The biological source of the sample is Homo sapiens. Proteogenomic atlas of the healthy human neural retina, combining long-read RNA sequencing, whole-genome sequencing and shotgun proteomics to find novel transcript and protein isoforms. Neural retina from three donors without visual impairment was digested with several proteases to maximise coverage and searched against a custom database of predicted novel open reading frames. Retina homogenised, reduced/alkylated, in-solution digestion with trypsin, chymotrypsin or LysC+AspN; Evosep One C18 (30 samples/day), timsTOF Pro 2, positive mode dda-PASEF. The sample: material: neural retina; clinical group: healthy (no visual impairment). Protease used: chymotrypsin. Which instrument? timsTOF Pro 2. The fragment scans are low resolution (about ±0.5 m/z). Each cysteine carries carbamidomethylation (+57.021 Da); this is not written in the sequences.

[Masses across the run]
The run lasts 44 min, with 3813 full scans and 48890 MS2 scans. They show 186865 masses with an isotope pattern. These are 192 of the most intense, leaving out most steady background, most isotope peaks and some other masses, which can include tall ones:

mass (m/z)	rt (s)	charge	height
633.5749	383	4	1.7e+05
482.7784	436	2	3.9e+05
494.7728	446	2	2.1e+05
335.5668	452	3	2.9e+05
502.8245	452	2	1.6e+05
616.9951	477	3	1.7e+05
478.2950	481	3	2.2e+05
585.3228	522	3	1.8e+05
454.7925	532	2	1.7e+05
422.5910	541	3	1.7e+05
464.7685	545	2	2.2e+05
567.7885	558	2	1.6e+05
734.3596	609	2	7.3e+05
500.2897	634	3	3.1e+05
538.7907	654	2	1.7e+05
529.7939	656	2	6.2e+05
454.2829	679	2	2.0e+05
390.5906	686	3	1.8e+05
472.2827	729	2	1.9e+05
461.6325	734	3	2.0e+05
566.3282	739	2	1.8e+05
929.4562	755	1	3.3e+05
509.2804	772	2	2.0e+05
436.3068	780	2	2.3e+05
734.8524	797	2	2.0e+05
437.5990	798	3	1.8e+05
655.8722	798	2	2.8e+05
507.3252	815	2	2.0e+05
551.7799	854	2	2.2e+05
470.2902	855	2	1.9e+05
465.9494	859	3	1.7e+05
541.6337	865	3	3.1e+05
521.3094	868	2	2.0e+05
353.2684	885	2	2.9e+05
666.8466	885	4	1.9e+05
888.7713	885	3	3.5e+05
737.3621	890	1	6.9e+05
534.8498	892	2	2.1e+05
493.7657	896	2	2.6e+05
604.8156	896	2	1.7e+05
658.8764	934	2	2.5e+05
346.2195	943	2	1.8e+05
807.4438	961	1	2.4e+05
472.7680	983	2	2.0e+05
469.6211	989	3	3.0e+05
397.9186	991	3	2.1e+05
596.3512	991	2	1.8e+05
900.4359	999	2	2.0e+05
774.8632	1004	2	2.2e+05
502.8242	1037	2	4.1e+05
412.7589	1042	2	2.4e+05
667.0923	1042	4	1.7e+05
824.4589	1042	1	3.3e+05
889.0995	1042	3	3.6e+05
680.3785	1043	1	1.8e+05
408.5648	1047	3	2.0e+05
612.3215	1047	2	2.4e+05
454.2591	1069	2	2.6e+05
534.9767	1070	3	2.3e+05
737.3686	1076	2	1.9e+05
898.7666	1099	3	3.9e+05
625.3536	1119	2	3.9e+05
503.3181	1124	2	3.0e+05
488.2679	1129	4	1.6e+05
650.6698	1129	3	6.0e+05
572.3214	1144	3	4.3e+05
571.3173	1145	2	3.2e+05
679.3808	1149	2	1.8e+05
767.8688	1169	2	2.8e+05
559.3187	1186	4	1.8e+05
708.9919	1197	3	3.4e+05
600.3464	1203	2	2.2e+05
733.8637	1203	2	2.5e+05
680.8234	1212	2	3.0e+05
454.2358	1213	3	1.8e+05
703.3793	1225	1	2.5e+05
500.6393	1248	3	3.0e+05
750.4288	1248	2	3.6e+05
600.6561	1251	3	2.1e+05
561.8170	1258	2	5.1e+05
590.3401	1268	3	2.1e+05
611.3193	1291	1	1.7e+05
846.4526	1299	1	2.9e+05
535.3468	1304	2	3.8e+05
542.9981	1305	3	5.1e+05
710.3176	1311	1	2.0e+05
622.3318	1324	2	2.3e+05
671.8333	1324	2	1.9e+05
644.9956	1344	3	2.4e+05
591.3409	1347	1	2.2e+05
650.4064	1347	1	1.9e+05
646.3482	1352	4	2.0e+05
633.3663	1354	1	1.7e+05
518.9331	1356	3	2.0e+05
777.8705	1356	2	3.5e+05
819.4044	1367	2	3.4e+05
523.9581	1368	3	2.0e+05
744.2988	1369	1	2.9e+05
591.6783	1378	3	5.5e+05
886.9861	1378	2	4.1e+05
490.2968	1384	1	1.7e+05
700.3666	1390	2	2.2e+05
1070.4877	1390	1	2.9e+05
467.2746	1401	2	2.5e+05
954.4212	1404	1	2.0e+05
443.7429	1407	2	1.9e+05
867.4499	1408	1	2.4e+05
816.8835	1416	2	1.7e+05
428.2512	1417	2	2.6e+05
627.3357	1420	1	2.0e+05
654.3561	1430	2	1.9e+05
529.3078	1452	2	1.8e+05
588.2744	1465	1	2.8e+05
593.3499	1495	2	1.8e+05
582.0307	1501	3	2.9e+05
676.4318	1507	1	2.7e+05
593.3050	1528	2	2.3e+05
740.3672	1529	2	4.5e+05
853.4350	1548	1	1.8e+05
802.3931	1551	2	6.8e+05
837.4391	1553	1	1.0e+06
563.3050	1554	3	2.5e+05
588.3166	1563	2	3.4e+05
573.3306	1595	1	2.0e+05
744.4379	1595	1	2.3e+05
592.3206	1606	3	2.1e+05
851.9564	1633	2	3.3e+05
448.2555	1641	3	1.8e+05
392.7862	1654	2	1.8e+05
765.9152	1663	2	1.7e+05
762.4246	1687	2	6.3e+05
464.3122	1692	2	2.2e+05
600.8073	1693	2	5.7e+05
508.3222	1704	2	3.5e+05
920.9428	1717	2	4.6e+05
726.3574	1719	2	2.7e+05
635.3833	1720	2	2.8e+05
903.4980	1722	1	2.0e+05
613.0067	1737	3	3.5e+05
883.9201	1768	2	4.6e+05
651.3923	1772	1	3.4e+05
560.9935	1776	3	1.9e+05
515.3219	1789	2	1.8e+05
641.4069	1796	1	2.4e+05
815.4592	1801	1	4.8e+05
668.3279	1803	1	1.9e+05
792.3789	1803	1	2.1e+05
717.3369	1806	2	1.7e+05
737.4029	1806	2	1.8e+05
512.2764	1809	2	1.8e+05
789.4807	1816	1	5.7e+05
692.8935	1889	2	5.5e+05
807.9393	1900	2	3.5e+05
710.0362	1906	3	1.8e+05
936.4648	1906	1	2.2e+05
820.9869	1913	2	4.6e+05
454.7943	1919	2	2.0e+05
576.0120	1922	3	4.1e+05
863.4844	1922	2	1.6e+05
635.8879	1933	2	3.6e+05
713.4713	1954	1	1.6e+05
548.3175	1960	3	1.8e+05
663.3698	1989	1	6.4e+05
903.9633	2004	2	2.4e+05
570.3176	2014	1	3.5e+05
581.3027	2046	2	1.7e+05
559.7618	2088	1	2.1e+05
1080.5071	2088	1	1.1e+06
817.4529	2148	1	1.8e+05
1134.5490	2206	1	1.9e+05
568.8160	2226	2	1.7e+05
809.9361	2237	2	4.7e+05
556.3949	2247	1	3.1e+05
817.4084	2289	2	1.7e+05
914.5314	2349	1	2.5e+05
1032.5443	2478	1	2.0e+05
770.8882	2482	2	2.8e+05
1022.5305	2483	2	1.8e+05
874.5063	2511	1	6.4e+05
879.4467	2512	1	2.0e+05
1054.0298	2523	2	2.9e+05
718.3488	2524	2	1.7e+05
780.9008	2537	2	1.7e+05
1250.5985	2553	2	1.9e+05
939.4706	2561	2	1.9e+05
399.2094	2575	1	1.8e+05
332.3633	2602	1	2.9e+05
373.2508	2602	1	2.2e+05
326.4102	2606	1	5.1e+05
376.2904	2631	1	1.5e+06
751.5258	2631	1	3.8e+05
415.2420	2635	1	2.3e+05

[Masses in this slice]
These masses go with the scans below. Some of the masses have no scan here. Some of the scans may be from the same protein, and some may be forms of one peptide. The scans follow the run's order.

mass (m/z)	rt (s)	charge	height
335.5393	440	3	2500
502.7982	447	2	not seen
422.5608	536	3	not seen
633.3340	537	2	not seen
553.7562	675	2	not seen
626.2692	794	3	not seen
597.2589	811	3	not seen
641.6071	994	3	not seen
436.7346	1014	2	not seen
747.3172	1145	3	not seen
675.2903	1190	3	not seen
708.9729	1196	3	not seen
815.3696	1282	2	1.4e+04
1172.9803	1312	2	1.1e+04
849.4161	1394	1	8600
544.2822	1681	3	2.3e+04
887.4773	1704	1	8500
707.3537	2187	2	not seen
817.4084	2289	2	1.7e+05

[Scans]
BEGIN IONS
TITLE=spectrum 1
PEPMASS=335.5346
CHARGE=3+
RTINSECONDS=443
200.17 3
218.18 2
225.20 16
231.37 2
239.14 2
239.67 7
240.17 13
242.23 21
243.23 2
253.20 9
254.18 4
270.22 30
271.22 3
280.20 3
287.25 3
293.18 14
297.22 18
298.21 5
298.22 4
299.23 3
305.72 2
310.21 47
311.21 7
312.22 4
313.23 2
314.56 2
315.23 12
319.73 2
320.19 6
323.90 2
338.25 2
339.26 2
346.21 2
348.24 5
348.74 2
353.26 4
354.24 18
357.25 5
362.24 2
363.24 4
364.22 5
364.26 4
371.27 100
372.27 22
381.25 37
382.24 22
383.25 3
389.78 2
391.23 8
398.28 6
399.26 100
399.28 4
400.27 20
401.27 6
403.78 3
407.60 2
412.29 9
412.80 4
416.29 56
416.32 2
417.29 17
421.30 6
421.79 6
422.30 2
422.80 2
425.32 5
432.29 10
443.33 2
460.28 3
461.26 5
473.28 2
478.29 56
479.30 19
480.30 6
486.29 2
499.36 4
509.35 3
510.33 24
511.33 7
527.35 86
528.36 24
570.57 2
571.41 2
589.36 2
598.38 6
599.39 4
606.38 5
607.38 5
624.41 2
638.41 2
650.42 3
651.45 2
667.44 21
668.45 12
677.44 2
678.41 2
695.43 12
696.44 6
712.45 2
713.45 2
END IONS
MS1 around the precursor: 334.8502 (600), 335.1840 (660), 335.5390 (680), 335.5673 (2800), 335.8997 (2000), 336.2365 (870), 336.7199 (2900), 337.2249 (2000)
Matched peaks: y(2) +KY (310.21), y(3) +A (381.25), y(4) +P (478.29), b(2) +RL (270.22), b(3) +E (399.26), b(4) +K (527.35), b(5) +P (624.41), b(6) +A (695.43), b(7)(2+) +K (412.29), y(2)-NH3 (293.18), b(2)-NH3 (253.20), b(4)-NH3 (510.33), a(2) (242.23), a(3) (371.27), y(4) 13C (479.30), b(4)-NH3 13C (511.33), b(4) 13C (528.36), b(6) 13C (696.44)
Interpretation: RLEKPAKY
Probability correct: 0.99
Not ruled out: none
From: Glyceraldehyde-3-phosphate dehydrogenase (GAPDH, P04406)

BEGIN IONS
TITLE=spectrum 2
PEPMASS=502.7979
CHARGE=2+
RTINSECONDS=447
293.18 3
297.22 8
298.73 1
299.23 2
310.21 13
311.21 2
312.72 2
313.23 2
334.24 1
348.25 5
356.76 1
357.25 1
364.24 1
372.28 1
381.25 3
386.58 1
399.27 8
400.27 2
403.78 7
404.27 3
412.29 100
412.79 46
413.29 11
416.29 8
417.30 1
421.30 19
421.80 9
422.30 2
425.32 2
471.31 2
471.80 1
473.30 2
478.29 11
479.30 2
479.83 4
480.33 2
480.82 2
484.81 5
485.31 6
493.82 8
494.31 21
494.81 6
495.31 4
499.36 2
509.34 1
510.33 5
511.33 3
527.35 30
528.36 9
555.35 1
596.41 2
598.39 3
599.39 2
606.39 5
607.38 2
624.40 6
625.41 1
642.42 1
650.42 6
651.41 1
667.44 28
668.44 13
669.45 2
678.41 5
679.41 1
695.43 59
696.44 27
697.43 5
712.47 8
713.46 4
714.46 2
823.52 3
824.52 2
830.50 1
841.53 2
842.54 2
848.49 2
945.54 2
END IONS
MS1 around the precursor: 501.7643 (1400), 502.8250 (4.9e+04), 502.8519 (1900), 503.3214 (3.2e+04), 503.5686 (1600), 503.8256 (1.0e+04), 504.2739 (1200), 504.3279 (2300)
Same neutral mass as scan 1, at another charge and at about the same time. Shared peaks include that scan's b(3), b(4), b(5), b(6), b(7)(2+), y(2) and y(4).
Matched peaks: y(2) +KY (310.21), y(4) +PA (478.29), b(3) +RLE (399.27), b(4) +K (527.35), b(5) +P (624.40), b(6) +A (695.43), b(7) +K (823.52), b(7)(2+) (412.29), y(2)-NH3 (293.18), b(4)-NH3 (510.33), b(6)-NH3 (678.41), a(6) (667.44), precursor-H2O(2+) (493.82), b(3) 13C (400.27), y(4) 13C (479.30), b(4) 13C (528.36), b(5) 13C (625.41), b(6)-NH3 13C (679.41), b(6) 13C (696.44), b(7) 13C (824.52)
Interpretation: RLEKPAKY
Probability correct: 0.99
Not ruled out: none
From: Glyceraldehyde-3-phosphate dehydrogenase (GAPDH, P04406)

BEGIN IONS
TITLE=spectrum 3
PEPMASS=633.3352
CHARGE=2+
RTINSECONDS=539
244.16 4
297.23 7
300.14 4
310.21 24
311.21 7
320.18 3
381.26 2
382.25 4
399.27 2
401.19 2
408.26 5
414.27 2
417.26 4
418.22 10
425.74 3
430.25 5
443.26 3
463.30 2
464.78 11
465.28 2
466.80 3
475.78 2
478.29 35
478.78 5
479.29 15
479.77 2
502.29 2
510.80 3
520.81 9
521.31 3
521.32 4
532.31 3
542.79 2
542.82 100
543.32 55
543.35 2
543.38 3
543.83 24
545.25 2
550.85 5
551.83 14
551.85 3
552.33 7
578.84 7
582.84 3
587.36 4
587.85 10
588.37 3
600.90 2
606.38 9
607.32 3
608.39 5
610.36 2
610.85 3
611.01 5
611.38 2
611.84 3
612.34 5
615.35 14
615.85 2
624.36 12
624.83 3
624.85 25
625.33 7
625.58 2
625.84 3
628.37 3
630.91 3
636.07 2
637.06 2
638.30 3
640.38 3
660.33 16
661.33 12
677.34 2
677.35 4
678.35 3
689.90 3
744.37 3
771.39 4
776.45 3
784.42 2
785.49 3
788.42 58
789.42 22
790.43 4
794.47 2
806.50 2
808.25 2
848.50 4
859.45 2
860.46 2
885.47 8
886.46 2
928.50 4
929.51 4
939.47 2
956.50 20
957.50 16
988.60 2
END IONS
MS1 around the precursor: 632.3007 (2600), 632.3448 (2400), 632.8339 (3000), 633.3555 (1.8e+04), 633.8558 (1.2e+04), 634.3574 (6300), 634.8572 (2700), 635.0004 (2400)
Relative to scan 1, this peptide measures about 261.07 Da heavier. Recurring here: that scan's y(2), y(3) and y(4). Moved by the same mass, divided by the ion's charge: that scan's b(3) to 660.33 (b(5) here), b(4) to 788.42 (b(6) here), b(5) to 885.47 (b(7) here), b(6) to 956.50 (b(8) here), b(7)(2+) to 542.82 (b(9)(2+) here).
Matched peaks: y(2) +KY (310.21), y(3) +A (381.26), y(4) +P (478.29), y(5) +K (606.38), y(7) +LE (848.50), b(3) +TCR (418.22), b(5) +LE (660.33), b(6) +K (788.42), b(7) +P (885.47), b(8) +A (956.50), b(9)(2+) +K (542.82), b(2)-H2O (244.16), b(3)-NH3 (401.19), b(6)-NH3 (771.39), b(8)-NH3 (939.47), precursor-H2O(2+) (624.36), y(5) 13C (607.32), b(6) 13C (789.42), b(7) 13C (886.46)
Interpretation: TCRLEKPAKY
Probability correct: 0.99
Not ruled out: none
From: Glyceraldehyde-3-phosphate dehydrogenase (GAPDH, P04406)

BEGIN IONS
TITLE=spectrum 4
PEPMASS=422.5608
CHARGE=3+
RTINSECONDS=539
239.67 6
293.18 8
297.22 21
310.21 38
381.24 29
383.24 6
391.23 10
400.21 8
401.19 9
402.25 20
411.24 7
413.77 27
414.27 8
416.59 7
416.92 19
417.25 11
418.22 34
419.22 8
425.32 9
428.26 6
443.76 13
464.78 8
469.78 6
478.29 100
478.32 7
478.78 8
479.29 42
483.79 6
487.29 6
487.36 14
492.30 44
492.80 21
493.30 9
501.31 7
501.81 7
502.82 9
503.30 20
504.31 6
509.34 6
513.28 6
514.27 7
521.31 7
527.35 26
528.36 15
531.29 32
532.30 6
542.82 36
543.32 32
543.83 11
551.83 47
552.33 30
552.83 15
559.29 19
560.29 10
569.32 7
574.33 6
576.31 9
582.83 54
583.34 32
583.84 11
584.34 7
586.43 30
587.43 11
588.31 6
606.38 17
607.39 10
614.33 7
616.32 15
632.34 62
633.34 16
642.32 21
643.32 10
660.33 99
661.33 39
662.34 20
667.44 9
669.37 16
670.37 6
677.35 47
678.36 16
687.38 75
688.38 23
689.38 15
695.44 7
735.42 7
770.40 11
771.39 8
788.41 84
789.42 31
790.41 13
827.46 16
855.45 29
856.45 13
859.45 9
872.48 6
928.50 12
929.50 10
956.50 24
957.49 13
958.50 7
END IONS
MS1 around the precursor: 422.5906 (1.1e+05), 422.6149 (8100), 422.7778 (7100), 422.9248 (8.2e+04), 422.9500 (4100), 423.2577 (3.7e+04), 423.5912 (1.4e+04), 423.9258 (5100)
The same neutral mass as scan 3, in a different charge state and at about the same time. Recurring here: scan 3's b(5), b(6), b(8), b(9)(2+), y(2), y(3), y(4) and y(5).
Matched peaks: y(2) +KY (310.21), y(3) +A (381.24), y(4) +P (478.29), y(4)(2+) (239.67), y(5) +K (606.38), y(6) +E (735.42), y(8)(2+) +RL (502.82), y(9)(2+) +C (582.83), b(3) +TCR (418.22), b(4) +L (531.29), b(5) +E (660.33), b(6) +K (788.41), b(8) +PA (956.50), b(8)(2+) (478.78), b(9)(2+) +K (542.82), y(2)-NH3 (293.18), b(3)-H2O (400.21), b(3)-NH3 (401.19), b(4)-H2O (513.28), b(4)-NH3 (514.27), b(5)-H2O (642.32), b(6)-H2O (770.40), precursor-H2O(3+) (416.92), b(3) 13C (419.22), b(4) 13C (532.30), b(5)-H2O 13C (643.32), b(5) 13C (661.33), b(6) 13C (789.42), b(8) 13C (957.49)
Interpretation: TCRLEKPAKY
Probability correct: 0.99
Not ruled out: none
From: Glyceraldehyde-3-phosphate dehydrogenase (GAPDH, P04406)

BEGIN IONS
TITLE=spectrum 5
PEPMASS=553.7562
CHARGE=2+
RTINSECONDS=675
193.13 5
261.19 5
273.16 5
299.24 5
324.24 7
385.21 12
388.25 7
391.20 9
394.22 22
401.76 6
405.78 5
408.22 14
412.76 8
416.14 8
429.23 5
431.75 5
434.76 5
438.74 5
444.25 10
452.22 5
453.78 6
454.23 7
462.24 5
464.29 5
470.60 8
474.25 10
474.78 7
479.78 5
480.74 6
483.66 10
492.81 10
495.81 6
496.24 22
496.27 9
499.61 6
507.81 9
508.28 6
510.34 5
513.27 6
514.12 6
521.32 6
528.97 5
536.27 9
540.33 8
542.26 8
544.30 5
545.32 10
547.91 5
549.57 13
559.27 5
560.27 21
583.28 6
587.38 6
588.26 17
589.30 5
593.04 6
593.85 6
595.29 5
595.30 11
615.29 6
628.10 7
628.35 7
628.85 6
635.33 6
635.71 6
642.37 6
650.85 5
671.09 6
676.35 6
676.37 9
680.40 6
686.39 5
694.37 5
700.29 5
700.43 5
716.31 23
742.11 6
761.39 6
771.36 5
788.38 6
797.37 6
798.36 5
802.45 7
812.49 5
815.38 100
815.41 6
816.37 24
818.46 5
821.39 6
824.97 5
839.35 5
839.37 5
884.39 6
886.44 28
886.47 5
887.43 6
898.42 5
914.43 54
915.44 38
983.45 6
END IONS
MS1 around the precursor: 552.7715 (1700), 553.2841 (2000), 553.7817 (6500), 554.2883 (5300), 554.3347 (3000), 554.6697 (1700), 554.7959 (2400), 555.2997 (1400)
Matched peaks: y(4) (391.20), y(8) (886.44), b(5) (588.26), b(6) +Q (716.31), b(7) +V (815.38), b(7)(2+) (408.22), b(8) +V (914.43), b(7)-H2O (797.37), b(9)-H2O (983.45), a(5) (560.27), b(5) 13C (589.30), b(8) 13C (915.44)
Interpretation: GYTEHQVVSS
Probability correct: 0.99
Not ruled out: none
From: Glyceraldehyde-3-phosphate dehydrogenase (GAPDH, P04406)

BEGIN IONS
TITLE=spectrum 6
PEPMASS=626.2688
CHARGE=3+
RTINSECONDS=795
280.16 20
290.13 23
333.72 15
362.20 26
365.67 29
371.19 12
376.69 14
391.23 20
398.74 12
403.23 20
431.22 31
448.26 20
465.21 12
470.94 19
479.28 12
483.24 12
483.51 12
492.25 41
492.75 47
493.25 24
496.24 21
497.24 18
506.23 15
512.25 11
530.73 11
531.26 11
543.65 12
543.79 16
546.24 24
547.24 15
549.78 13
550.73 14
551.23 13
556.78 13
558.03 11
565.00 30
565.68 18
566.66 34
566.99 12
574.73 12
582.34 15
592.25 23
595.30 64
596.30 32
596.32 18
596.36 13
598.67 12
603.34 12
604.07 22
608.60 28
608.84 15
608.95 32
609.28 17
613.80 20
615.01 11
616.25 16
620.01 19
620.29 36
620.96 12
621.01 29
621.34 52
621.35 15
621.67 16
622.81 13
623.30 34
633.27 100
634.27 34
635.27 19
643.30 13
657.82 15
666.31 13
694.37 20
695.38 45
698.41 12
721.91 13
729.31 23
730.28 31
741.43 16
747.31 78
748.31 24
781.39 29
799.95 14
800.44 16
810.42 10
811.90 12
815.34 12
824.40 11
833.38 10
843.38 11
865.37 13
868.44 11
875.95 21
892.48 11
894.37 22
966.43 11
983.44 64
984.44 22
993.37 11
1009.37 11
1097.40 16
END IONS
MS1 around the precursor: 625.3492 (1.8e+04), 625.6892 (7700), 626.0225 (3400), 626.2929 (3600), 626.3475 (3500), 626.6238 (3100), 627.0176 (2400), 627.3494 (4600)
Matched peaks: y(4) (431.22), y(5) +D (546.24), y(6) +S (633.27), y(7) +N (747.31), y(8) +F (894.37), y(9) +D (1009.37), y(11)(2+) +SS (592.25), b(4) (496.24), b(5) +V (595.30), b(6) +V (694.37), b(7) +S (781.39), b(7)(2+) (391.23), b(8) +S (868.44), b(9) +D (983.44), b(9)(2+) (492.25), y(7)-H2O (729.31), y(7)-NH3 (730.28), precursor-H2O(3+) (620.29), b(5) 13C (596.30), y(6) 13C (634.27), y(7) 13C (748.31), b(9) 13C (984.44)
Interpretation: TEHQVVSSDFNSDTHSS
Probability correct: 0.99
Not ruled out: none
From: Glyceraldehyde-3-phosphate dehydrogenase (GAPDH, P04406)

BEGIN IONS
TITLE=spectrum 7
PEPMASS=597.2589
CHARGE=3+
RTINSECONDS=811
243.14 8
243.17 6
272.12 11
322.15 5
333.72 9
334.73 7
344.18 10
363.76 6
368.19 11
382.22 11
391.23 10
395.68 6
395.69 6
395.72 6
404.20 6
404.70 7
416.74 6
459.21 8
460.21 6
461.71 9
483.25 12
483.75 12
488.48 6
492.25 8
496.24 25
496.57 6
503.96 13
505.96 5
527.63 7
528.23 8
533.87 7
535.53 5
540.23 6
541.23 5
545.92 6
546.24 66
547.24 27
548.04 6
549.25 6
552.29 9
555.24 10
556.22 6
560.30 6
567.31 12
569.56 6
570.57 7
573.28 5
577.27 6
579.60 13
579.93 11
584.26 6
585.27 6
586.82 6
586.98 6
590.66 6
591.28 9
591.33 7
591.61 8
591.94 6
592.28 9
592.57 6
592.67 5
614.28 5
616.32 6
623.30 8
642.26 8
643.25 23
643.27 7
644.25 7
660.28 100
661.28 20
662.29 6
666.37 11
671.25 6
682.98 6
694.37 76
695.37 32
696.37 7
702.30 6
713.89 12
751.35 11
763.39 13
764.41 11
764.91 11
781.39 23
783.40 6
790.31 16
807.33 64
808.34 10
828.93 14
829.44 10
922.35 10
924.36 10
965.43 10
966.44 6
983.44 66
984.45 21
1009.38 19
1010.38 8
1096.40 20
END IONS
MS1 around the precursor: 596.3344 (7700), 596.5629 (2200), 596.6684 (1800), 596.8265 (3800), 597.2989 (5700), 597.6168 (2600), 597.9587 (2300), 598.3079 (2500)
Compared with scan 6, this peptide measures about 87.03 Da lighter. The peaks in common include that scan's b(4), b(6), b(7), b(7)(2+), b(9) and b(9)(2+). Moved by the same mass: scan 6's y(4) to 344.18 (y(3) here), y(5) to 459.21 (y(4) here), y(6) to 546.24 (y(5) here), y(7) to 660.28 (y(6) here), y(8) to 807.33 (y(7) here).
Matched peaks: y(2) +HS (243.14), y(3) +T (344.18), y(4) +D (459.21), y(5) +S (546.24), y(6) +N (660.28), y(7) +F (807.33), y(8) +D (922.35), y(8)(2+) (461.71), y(9) +S (1009.38), y(10) +S (1096.40), b(3) +TEH (368.19), b(4) +Q (496.24), b(6) +VV (694.37), b(7) +S (781.39), b(7)(2+) (391.23), b(9) +SD (983.44), b(9)(2+) (492.25), y(5)-H2O (528.23), y(6)-H2O (642.26), y(6)-NH3 (643.25), y(7)-NH3 (790.31), b(5)-H2O (577.27), b(7)-H2O (763.39), b(9)-H2O (965.43), b(9)-H2O(2+) (483.25), a(5) (567.31), b(12)(2+) or a(6) (666.37), precursor-H2O(3+) (591.28), y(5) 13C (547.24), y(6) 13C (661.28), b(6) 13C (695.37), y(7) 13C (808.34), b(9) 13C (984.45), y(9) 13C (1010.38)
Interpretation: TEHQVVSSDFNSDTHS
Probability correct: 0.99
Not ruled out: none
From: Glyceraldehyde-3-phosphate dehydrogenase (GAPDH, P04406)

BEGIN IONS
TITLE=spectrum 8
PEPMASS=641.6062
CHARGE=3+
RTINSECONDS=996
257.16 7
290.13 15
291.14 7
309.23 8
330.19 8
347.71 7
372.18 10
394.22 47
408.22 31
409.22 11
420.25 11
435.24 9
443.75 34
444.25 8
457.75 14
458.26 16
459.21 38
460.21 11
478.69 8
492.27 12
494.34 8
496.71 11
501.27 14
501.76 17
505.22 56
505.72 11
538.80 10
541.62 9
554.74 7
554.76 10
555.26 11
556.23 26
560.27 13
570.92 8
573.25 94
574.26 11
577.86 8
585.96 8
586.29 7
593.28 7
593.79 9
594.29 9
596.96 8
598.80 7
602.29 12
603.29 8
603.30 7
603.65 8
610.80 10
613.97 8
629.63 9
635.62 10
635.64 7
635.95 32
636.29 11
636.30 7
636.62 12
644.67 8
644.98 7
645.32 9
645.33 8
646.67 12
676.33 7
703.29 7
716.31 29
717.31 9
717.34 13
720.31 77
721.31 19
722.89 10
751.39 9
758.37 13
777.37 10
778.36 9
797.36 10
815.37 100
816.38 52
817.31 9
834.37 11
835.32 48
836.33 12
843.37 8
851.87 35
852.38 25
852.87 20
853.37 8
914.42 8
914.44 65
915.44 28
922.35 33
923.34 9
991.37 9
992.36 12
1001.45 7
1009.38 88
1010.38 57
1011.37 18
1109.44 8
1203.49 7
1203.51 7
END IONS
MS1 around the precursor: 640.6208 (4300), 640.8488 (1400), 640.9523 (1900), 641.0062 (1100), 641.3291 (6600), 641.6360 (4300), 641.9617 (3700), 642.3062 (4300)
Compared with scan 5, this peptide measures about 816.30 Da heavier. The peaks in common include scan 5's b(6), b(7), b(7)(2+) and b(8).
Matched peaks: y(2) +TH (257.16), y(3) +D (372.18), y(4) +S (459.21), y(5) +N (573.25), y(6) +F (720.31), y(7) +D (835.32), y(8) +S (922.35), y(9) +S (1009.38), y(9)(2+) (505.22), y(10)(2+) +V (554.76), y(15)(2+) (851.87), b(6) (716.31), b(7) +V (815.37), b(7)(2+) (408.22), b(8) +V (914.44), b(8)(2+) (457.75), b(9) +S (1001.45), b(9)(2+) (501.27), b(11) +SD (1203.49), b(11)(2+) (602.29), y(5)-NH3 (556.23), y(6)-NH3 (703.29), y(9)-NH3 (992.36), b(7)-H2O (797.36), b(11)-H2O(2+) (593.28), a(5) (560.27), precursor-H2O(3+) (635.95), y(4) 13C (460.21), y(5) 13C (574.26), b(6) 13C (717.31), y(6) 13C (721.31), b(7) 13C (816.38), y(7) 13C (836.33), b(8) 13C (915.44), y(8) 13C (923.34), y(9) 13C (1010.38)
Interpretation: GYTEHQVVSSDFNSDTH
Probability correct: 0.99
Not ruled out: none
From: Glyceraldehyde-3-phosphate dehydrogenase (GAPDH, P04406)

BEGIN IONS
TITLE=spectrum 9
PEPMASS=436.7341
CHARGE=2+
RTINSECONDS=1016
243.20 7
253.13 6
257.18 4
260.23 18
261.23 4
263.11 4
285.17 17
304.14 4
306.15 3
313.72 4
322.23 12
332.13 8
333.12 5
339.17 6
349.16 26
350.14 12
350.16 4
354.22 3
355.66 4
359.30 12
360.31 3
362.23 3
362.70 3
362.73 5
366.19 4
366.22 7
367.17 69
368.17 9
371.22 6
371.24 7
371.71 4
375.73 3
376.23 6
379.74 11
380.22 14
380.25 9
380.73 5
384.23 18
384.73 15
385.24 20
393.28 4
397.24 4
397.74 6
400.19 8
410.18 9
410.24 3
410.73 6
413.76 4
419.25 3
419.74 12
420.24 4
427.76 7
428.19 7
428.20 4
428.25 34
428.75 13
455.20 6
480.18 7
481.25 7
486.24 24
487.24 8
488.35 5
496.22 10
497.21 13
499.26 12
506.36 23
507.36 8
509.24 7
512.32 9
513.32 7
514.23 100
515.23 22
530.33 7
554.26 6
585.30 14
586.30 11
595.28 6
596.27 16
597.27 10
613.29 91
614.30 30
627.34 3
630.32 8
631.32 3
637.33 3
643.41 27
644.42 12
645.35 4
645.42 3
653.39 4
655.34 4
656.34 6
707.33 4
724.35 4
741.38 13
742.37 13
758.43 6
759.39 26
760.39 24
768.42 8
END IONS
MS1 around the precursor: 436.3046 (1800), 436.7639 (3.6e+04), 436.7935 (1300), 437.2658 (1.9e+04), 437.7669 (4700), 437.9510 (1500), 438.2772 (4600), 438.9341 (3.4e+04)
Matched peaks: y(2) +KL (260.23), y(3) +V (359.30), y(4) +F (506.36), y(5) +H (643.41), y(5)(2+) (322.23), y(6) +D (758.43), y(6)(2+) (379.74), b(3) +NDH (367.17), b(4) +F (514.23), b(5) +V (613.29), b(6) +K (741.38), y(2)-NH3 (243.20), b(3)-H2O (349.16), b(4)-H2O (496.22), b(4)-NH3 (497.21), b(5)-H2O (595.28), b(5)-NH3 (596.27), b(6)-NH3 (724.35), a(3) (339.17), y(3) 13C (360.31), b(3) 13C (368.17), y(4) 13C (507.36), b(4) 13C (515.23), b(5) 13C (614.30), y(5) 13C (644.42)
Interpretation: NDHFVKL
Probability correct: 0.99
Not ruled out: none
From: Glyceraldehyde-3-phosphate dehydrogenase (GAPDH, P04406)

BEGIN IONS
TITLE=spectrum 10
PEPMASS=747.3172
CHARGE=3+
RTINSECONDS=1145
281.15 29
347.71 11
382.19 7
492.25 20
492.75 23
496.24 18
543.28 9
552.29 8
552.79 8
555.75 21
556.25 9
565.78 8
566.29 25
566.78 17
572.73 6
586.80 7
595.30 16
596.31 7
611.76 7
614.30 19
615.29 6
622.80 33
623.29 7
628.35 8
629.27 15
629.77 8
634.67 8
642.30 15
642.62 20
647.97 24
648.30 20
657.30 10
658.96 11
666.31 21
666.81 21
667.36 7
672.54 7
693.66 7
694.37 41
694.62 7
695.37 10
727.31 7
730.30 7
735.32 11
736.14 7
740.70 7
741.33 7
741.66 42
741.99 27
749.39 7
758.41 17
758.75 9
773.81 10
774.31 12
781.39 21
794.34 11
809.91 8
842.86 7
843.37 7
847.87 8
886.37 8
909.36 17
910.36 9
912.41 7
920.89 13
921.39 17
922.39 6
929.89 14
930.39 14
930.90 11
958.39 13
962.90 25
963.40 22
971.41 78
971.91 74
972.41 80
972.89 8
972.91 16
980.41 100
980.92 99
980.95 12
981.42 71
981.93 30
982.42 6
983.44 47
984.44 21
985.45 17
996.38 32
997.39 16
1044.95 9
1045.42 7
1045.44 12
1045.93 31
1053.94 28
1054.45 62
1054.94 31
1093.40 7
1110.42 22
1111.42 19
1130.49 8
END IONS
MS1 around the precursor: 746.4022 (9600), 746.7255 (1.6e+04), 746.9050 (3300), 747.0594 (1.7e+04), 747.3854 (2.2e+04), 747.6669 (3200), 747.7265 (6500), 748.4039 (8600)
Against scan 6, this peptide measures about 363.15 Da heavier. The peaks in common include that scan's b(4), b(5), b(6), b(7), b(9) and b(9)(2+). Shifted by that mass, divided by the ion's charge: scan 6's y(4) to 794.34 (y(7) here), y(5) to 909.36 (y(8) here), y(6) to 996.38 (y(9) here), y(7) to 1110.42 (y(10) here), y(11)(2+) to 773.81 (y(14)(2+) here).
Matched peaks: y(2) +FD (281.15), y(3) +T (382.19), y(5) +SS (556.25), y(7) +TH (794.34), y(8) +D (909.36), y(9) +S (996.38), y(10) +N (1110.42), y(10)(2+) (555.75), y(11)(2+) +F (629.27), y(13)(2+) +SD (730.30), y(14)(2+) +S (773.81), b(4) (496.24), b(5) +V (595.30), b(6) +V (694.37), b(7) +S (781.39), b(9) +SD (983.44), b(9)(2+) (492.25), b(10) +F (1130.49), b(10)(2+) (565.78), b(11)(2+) +N (622.80), b(15)(2+) (842.86), b(16)(2+) +S (886.37), b(17)(2+) +S (929.89), b(18)(2+) +T (980.41), b(19)(2+) +F (1054.45), y(10)-NH3 (1093.40), b(12)-H2O(2+) (657.30), b(17)-H2O(2+) (920.89), b(18)-H2O(2+) (971.41), b(19)-H2O(2+) (1044.95), b(12)(2+) or a(6) (666.31), precursor-H2O(3+) (741.66), b(5) 13C (596.31), y(8) 13C (910.36), b(9) 13C (984.44), y(9) 13C (997.39), y(10) 13C (1111.42)
Interpretation: TEHQVVSSDFNSDTHSSTFD
Probability correct: 0.99
Not ruled out: none
From: Glyceraldehyde-3-phosphate dehydrogenase (GAPDH, P04406)

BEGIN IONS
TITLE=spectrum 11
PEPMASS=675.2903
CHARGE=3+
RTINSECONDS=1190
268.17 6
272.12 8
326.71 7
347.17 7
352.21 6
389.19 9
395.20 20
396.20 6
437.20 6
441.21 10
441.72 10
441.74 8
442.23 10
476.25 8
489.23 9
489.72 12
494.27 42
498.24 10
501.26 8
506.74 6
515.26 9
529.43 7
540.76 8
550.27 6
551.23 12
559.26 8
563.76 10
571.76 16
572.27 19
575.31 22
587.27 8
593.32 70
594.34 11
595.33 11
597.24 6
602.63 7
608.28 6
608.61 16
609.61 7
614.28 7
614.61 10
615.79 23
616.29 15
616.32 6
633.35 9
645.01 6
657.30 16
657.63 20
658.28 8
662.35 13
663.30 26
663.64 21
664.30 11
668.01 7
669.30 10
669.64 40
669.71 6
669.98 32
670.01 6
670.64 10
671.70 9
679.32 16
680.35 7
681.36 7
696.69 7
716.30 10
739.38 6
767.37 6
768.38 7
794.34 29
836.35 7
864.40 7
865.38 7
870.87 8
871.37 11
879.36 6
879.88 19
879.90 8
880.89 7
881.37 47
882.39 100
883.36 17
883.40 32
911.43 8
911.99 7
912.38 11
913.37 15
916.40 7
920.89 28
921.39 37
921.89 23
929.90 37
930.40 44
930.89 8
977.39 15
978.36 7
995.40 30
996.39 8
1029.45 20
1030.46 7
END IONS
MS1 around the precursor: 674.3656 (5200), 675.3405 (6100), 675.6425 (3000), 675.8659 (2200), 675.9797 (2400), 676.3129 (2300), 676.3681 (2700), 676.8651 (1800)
Matched peaks: y(4) (441.21), y(6) +TH (679.32), y(7) +D (794.34), y(8) +S (881.37), y(9) +N (995.40), y(9)(2+) (498.24), y(10)(2+) +F (571.76), y(13)(2+) +SSD (716.30), b(3) +EHQ (395.20), b(4) +V (494.27), b(5) +V (593.32), b(7) +SS (767.37), b(8) +D (882.39), b(9) +F (1029.45), b(9)(2+) (515.26), b(11)(2+) +NS (615.79), b(17)(2+) (929.90), b(4)-H2O (476.25), b(5)-H2O (575.31), b(6)-H2O (662.35), b(6)-NH3 (663.30), b(8)-H2O (864.40), b(8)-NH3 (865.38), b(17)-H2O(2+) or b(17)-NH3(2+) (921.39), precursor-H2O(3+) (669.64), b(3) 13C (396.20), b(5) 13C (594.34), b(8) 13C (883.36), y(9) 13C (996.39), b(9) 13C (1030.46)
Interpretation: EHQVVSSDFNSDTHSSTF
Probability correct: 0.99
Not ruled out: none
From: Glyceraldehyde-3-phosphate dehydrogenase (GAPDH, P04406)

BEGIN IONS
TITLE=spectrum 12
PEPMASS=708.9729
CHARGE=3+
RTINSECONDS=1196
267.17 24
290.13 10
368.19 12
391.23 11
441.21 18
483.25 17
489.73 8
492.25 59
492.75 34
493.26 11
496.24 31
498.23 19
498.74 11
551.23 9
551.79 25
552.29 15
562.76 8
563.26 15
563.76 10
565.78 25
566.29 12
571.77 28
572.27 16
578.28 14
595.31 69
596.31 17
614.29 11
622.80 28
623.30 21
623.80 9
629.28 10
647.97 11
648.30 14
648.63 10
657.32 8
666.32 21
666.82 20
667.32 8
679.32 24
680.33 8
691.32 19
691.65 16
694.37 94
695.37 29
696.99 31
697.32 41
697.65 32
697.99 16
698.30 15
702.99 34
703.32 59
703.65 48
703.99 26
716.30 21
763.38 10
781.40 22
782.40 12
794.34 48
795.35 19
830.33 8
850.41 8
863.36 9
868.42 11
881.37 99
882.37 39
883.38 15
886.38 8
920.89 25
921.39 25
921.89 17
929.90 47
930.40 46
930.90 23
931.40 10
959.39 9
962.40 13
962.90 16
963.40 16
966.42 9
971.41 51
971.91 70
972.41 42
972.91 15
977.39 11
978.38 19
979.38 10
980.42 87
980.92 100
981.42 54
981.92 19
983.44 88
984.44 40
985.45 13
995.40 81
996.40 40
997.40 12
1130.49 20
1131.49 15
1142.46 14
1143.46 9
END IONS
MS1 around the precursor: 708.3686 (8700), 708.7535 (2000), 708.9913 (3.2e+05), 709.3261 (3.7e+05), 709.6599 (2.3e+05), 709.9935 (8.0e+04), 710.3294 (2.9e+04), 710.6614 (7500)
Against scan 11, this peptide measures about 101.05 Da heavier. Shared peaks include scan 11's y(4), y(6), y(7), y(8), y(9), y(9)(2+), y(10)(2+) and y(13)(2+). Shifted by that mass: that scan's b(3) to 496.24 (b(4) here), b(4) to 595.31 (b(5) here), b(5) to 694.37 (b(6) here), b(7) to 868.42 (b(8) here), b(8) to 983.44 (b(9) here).
Matched peaks: y(2) +TF (267.17), y(4) +SS (441.21), y(5) +H (578.28), y(6) +T (679.32), y(7) +D (794.34), y(8) +S (881.37), y(9) +N (995.40), y(9)(2+) (498.23), y(10) +F (1142.46), y(10)(2+) (571.77), y(11)(2+) +D (629.28), y(13)(2+) +SS (716.30), b(3) +TEH (368.19), b(4) +Q (496.24), b(5) +V (595.31), b(6) +V (694.37), b(7) +S (781.40), b(7)(2+) (391.23), b(8) +S (868.42), b(9) +D (983.44), b(9)(2+) (492.25), b(10) +F (1130.49), b(10)(2+) (565.78), b(11)(2+) +N (622.80), b(16)(2+) (886.38), b(17)(2+) +S (929.90), b(18)(2+) +T (980.92), y(8)-H2O (863.36), b(7)-H2O (763.38), b(8)-H2O (850.41), b(12)(2+) or a(6) (666.32), precursor-H2O(3+) (703.32), b(5) 13C (596.31), y(6) 13C (680.33), b(6) 13C (695.37), b(7) 13C (782.40), y(7) 13C (795.35), y(8) 13C (882.37), b(9) 13C (984.44), y(9) 13C (996.40), b(10) 13C (1131.49), y(10) 13C (1143.46)
Interpretation: TEHQVVSSDFNSDTHSSTF
Probability correct: 0.99
Not ruled out: none
From: Glyceraldehyde-3-phosphate dehydrogenase (GAPDH, P04406)

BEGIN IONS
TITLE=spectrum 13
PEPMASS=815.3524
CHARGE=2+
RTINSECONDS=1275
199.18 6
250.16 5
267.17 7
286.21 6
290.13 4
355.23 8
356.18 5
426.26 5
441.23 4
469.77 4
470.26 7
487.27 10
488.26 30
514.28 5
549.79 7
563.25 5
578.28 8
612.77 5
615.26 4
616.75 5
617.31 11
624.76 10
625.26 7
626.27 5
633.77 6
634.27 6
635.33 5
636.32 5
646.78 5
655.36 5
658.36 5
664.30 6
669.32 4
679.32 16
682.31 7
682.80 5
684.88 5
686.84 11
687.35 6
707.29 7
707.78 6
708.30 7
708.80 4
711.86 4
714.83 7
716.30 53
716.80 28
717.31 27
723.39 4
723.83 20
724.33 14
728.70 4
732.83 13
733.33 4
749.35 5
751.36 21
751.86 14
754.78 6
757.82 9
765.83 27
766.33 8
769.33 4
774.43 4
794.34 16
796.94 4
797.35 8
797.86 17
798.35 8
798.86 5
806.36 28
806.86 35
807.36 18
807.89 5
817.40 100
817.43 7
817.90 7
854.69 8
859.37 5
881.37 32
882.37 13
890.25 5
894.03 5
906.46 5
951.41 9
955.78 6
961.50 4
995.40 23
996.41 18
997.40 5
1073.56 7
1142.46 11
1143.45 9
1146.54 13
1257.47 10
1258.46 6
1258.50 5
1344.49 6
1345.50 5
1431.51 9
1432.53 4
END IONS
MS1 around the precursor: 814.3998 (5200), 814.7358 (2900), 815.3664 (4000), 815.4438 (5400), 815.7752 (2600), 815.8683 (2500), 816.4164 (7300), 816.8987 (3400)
Relative to scan 11, this peptide measures about 394.16 Da lighter. The peaks in common include that scan's y(4), y(6), y(7), y(8), y(9) and y(13)(2+). Shifted by that mass, divided by the ion's charge: that scan's b(5) to 199.18 (b(2) here), b(8) to 488.26 (b(5) here), b(9) to 635.33 (b(6) here), b(17)(2+) to 732.83 (b(14)(2+) here).
Matched peaks: y(2) +TF (267.17), y(4) +SS (441.23), y(5) +H (578.28), y(6) +T (679.32), y(7) +D (794.34), y(8) +S (881.37), y(9) +N (995.40), y(10) +F (1142.46), y(11) +D (1257.47), y(12) +S (1344.49), y(13) +S (1431.51), y(13)(2+) (716.30), y(14)(2+) +V (765.83), b(2) +VV (199.18), b(3) +S (286.21), b(5) +SD (488.26), b(6) +F (635.33), b(7) +N (749.35), b(9) +SD (951.41), b(14)(2+) (732.83), b(4)-H2O (355.23), b(5)-H2O (470.26), b(6)-H2O (617.31), precursor-H2O(2+) (806.36), y(8) 13C (882.37), y(9) 13C (996.41), y(10) 13C (1143.45), y(13) 13C (1432.53)
Interpretation: VVSSDFNSDTHSSTF
Probability correct: 0.99
Not ruled out: none
From: Glyceraldehyde-3-phosphate dehydrogenase (GAPDH, P04406)

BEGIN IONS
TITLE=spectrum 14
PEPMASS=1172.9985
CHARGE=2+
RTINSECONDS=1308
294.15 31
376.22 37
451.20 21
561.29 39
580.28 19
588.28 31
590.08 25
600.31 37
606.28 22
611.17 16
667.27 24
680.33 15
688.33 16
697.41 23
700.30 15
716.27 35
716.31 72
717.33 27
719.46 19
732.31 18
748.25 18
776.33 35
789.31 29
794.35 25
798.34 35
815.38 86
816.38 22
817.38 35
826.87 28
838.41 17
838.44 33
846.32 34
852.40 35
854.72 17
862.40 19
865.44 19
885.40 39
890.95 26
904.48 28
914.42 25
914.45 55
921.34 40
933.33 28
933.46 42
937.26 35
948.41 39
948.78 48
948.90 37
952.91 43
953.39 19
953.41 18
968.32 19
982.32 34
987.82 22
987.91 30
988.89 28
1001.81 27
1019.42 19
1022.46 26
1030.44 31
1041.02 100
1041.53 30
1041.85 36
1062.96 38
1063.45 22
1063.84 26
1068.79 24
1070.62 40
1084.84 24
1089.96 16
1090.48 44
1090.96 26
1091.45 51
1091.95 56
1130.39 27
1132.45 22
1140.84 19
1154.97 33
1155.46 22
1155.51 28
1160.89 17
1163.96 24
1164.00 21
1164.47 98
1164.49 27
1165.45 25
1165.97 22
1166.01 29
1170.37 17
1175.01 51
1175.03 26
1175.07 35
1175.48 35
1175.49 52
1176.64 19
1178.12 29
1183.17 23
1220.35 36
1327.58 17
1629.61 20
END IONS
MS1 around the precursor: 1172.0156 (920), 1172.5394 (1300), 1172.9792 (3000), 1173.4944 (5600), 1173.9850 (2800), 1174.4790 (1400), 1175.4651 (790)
Against scan 12, the neutral mass is about 220.09 Da heavier. Recurring here: that scan's y(7). Moved by the same mass: that scan's b(3) to 588.28 (b(5) here), b(4) to 716.31 (b(6) here), b(5) to 815.38 (b(7) here), b(6) to 914.45 (b(8) here).
Matched peaks: y(7) (794.35), y(15) (1629.61), y(19)(2+) (1062.96), b(4) (451.20), b(5) +H (588.28), b(6) +Q (716.31), b(7) +V (815.38), b(8) +V (914.45), y(12)-NH3 (1327.58), b(7)-NH3 (798.34), a(3) (294.15), a(6) (688.33), precursor-H2O(2+) (1163.96), b(6) 13C (717.33), b(7) 13C (816.38)
Interpretation: GYTEHQVVSSDFNSDTHSSTF
Probability correct: 0.99
Not ruled out: none
From: Glyceraldehyde-3-phosphate dehydrogenase (GAPDH, P04406)

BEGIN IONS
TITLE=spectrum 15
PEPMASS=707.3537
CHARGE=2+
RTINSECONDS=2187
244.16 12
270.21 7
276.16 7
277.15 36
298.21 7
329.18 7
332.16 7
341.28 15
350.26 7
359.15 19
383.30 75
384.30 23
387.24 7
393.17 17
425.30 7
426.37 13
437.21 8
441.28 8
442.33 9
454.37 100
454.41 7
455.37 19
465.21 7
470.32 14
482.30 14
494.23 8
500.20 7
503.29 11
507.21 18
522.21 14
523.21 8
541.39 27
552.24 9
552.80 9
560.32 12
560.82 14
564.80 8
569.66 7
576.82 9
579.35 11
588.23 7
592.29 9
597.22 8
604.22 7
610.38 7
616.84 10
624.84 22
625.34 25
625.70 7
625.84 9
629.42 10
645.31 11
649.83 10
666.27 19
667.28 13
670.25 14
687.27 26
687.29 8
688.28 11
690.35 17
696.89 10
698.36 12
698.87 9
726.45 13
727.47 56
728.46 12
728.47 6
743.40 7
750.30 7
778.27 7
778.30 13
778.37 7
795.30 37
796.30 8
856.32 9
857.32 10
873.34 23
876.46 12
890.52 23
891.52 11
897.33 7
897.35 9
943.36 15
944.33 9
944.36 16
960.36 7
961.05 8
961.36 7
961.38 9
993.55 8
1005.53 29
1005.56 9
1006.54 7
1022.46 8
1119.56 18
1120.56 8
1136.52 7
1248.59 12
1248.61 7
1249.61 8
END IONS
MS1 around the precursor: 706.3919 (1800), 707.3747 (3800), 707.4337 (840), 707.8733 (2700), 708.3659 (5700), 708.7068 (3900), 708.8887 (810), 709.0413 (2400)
Matched peaks: y(5) (687.27), y(6) +W (873.34), y(7) +S (960.36), b(3) +VKL (341.28), b(4) +I (454.37), b(5) +S (541.39), b(6) +W (727.47), b(7) +Y (890.52), b(8) +D (1005.53), b(9) +N (1119.56), b(10) +E (1248.59), y(2)-H2O (277.15), y(4)-NH3 (507.21), y(5)-NH3 (670.25), y(6)-NH3 (856.32), y(7)-NH3 (943.36), a(4) (426.37), precursor-H2O(2+) (698.36), b(6) 13C (728.46), b(7) 13C (891.52), y(7)-NH3 13C (944.33), b(9) 13C (1120.56)
Interpretation: VKLISWYDNEF
Probability correct: 0.99
Not ruled out: none
From: Glyceraldehyde-3-phosphate dehydrogenase (GAPDH, P04406)

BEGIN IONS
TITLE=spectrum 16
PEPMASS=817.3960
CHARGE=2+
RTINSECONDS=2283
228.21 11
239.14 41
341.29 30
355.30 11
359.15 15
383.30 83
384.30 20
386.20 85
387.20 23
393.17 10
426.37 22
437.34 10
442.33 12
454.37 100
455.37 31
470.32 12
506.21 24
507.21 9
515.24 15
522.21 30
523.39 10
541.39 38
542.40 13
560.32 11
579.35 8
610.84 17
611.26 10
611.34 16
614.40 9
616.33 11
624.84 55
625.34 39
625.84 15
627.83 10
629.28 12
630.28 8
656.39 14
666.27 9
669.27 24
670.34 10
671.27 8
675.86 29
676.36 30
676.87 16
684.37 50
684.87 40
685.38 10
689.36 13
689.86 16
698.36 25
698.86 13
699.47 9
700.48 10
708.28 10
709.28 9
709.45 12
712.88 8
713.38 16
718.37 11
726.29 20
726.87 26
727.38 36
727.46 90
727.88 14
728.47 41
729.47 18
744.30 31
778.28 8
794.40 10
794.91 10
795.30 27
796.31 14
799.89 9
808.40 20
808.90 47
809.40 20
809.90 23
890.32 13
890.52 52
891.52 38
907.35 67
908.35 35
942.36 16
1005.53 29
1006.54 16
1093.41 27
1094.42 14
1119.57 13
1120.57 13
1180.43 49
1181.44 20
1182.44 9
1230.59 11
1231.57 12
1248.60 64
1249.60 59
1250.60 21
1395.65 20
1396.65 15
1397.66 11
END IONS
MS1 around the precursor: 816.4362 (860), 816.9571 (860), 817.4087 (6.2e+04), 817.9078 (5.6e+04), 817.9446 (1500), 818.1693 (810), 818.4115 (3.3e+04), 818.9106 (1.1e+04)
Against scan 15, the neutral mass is about 220.08 Da heavier. The peaks in common include scan 15's b(3), b(4), b(5), b(6), b(7), b(8), b(9) and b(10). Shifted by that mass: that scan's y(5) to 907.35 (y(7) here), y(6) to 1093.41 (y(8) here), y(7) to 1180.43 (y(9) here).
Matched peaks: y(2) +GY (239.14), y(3) +F (386.20), y(4) +E (515.24), y(5) +N (629.28), y(6) +D (744.30), y(7) +Y (907.35), y(8) +W (1093.41), y(9) +S (1180.43), b(2) +VK (228.21), b(3) +L (341.29), b(4) +I (454.37), b(5) +S (541.39), b(6) +W (727.46), b(7) +Y (890.52), b(8) +D (1005.53), b(9) +N (1119.57), b(10) +E (1248.60), b(10)(2+) (624.84), b(11) +F (1395.65), y(5)-H2O (611.26), y(6)-H2O (726.29), y(7)-NH3 (890.32), b(4)-NH3 (437.34), b(6)-H2O (709.45), b(10)-H2O (1230.59), b(10)-NH3 (1231.57), a(4) (426.37), precursor-H2O(2+) (808.40), y(3) 13C (387.20), b(4) 13C (455.37), b(5) 13C (542.40), b(7) 13C (891.52), y(7) 13C (908.35), b(8) 13C (1006.54), y(8) 13C (1094.42), y(9) 13C (1181.44), b(10) 13C (1249.60), b(11) 13C (1396.65)
Interpretation: VKLISWYDNEFGY
Probability correct: 0.99
Not ruled out: none
From: Glyceraldehyde-3-phosphate dehydrogenase (GAPDH, P04406)

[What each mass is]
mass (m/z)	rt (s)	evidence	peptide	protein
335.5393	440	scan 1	RLEKPAKY	GAPDH
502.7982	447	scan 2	RLEKPAKY	GAPDH
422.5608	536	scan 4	TCRLEKPAKY	GAPDH
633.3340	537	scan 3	TCRLEKPAKY	GAPDH
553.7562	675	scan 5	GYTEHQVVSS	GAPDH
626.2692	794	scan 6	TEHQVVSSDFNSDTHSS	GAPDH
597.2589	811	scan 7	TEHQVVSSDFNSDTHS	GAPDH
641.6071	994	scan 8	GYTEHQVVSSDFNSDTH	GAPDH
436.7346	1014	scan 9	NDHFVKL	GAPDH
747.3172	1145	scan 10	TEHQVVSSDFNSDTHSSTFD	GAPDH
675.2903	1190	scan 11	EHQVVSSDFNSDTHSSTF	GAPDH
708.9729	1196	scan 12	TEHQVVSSDFNSDTHSSTF	GAPDH
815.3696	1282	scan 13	VVSSDFNSDTHSSTF	GAPDH
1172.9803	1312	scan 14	GYTEHQVVSSDFNSDTHSSTF	GAPDH
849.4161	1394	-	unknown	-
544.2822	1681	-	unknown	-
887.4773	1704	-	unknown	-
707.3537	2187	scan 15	VKLISWYDNEF	GAPDH
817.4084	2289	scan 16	VKLISWYDNEFGY	GAPDH

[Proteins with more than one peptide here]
- Scans 1, 2, 3, 4, 5, 6, 7, 8, 9, 10, 11, 12, 13, 14, 15 and 16: 14 peptides of Glyceraldehyde-3-phosphate dehydrogenase (GAPDH, P04406). These scans cover residues 246-255, 275-296 and 304-320 of its 335 residues.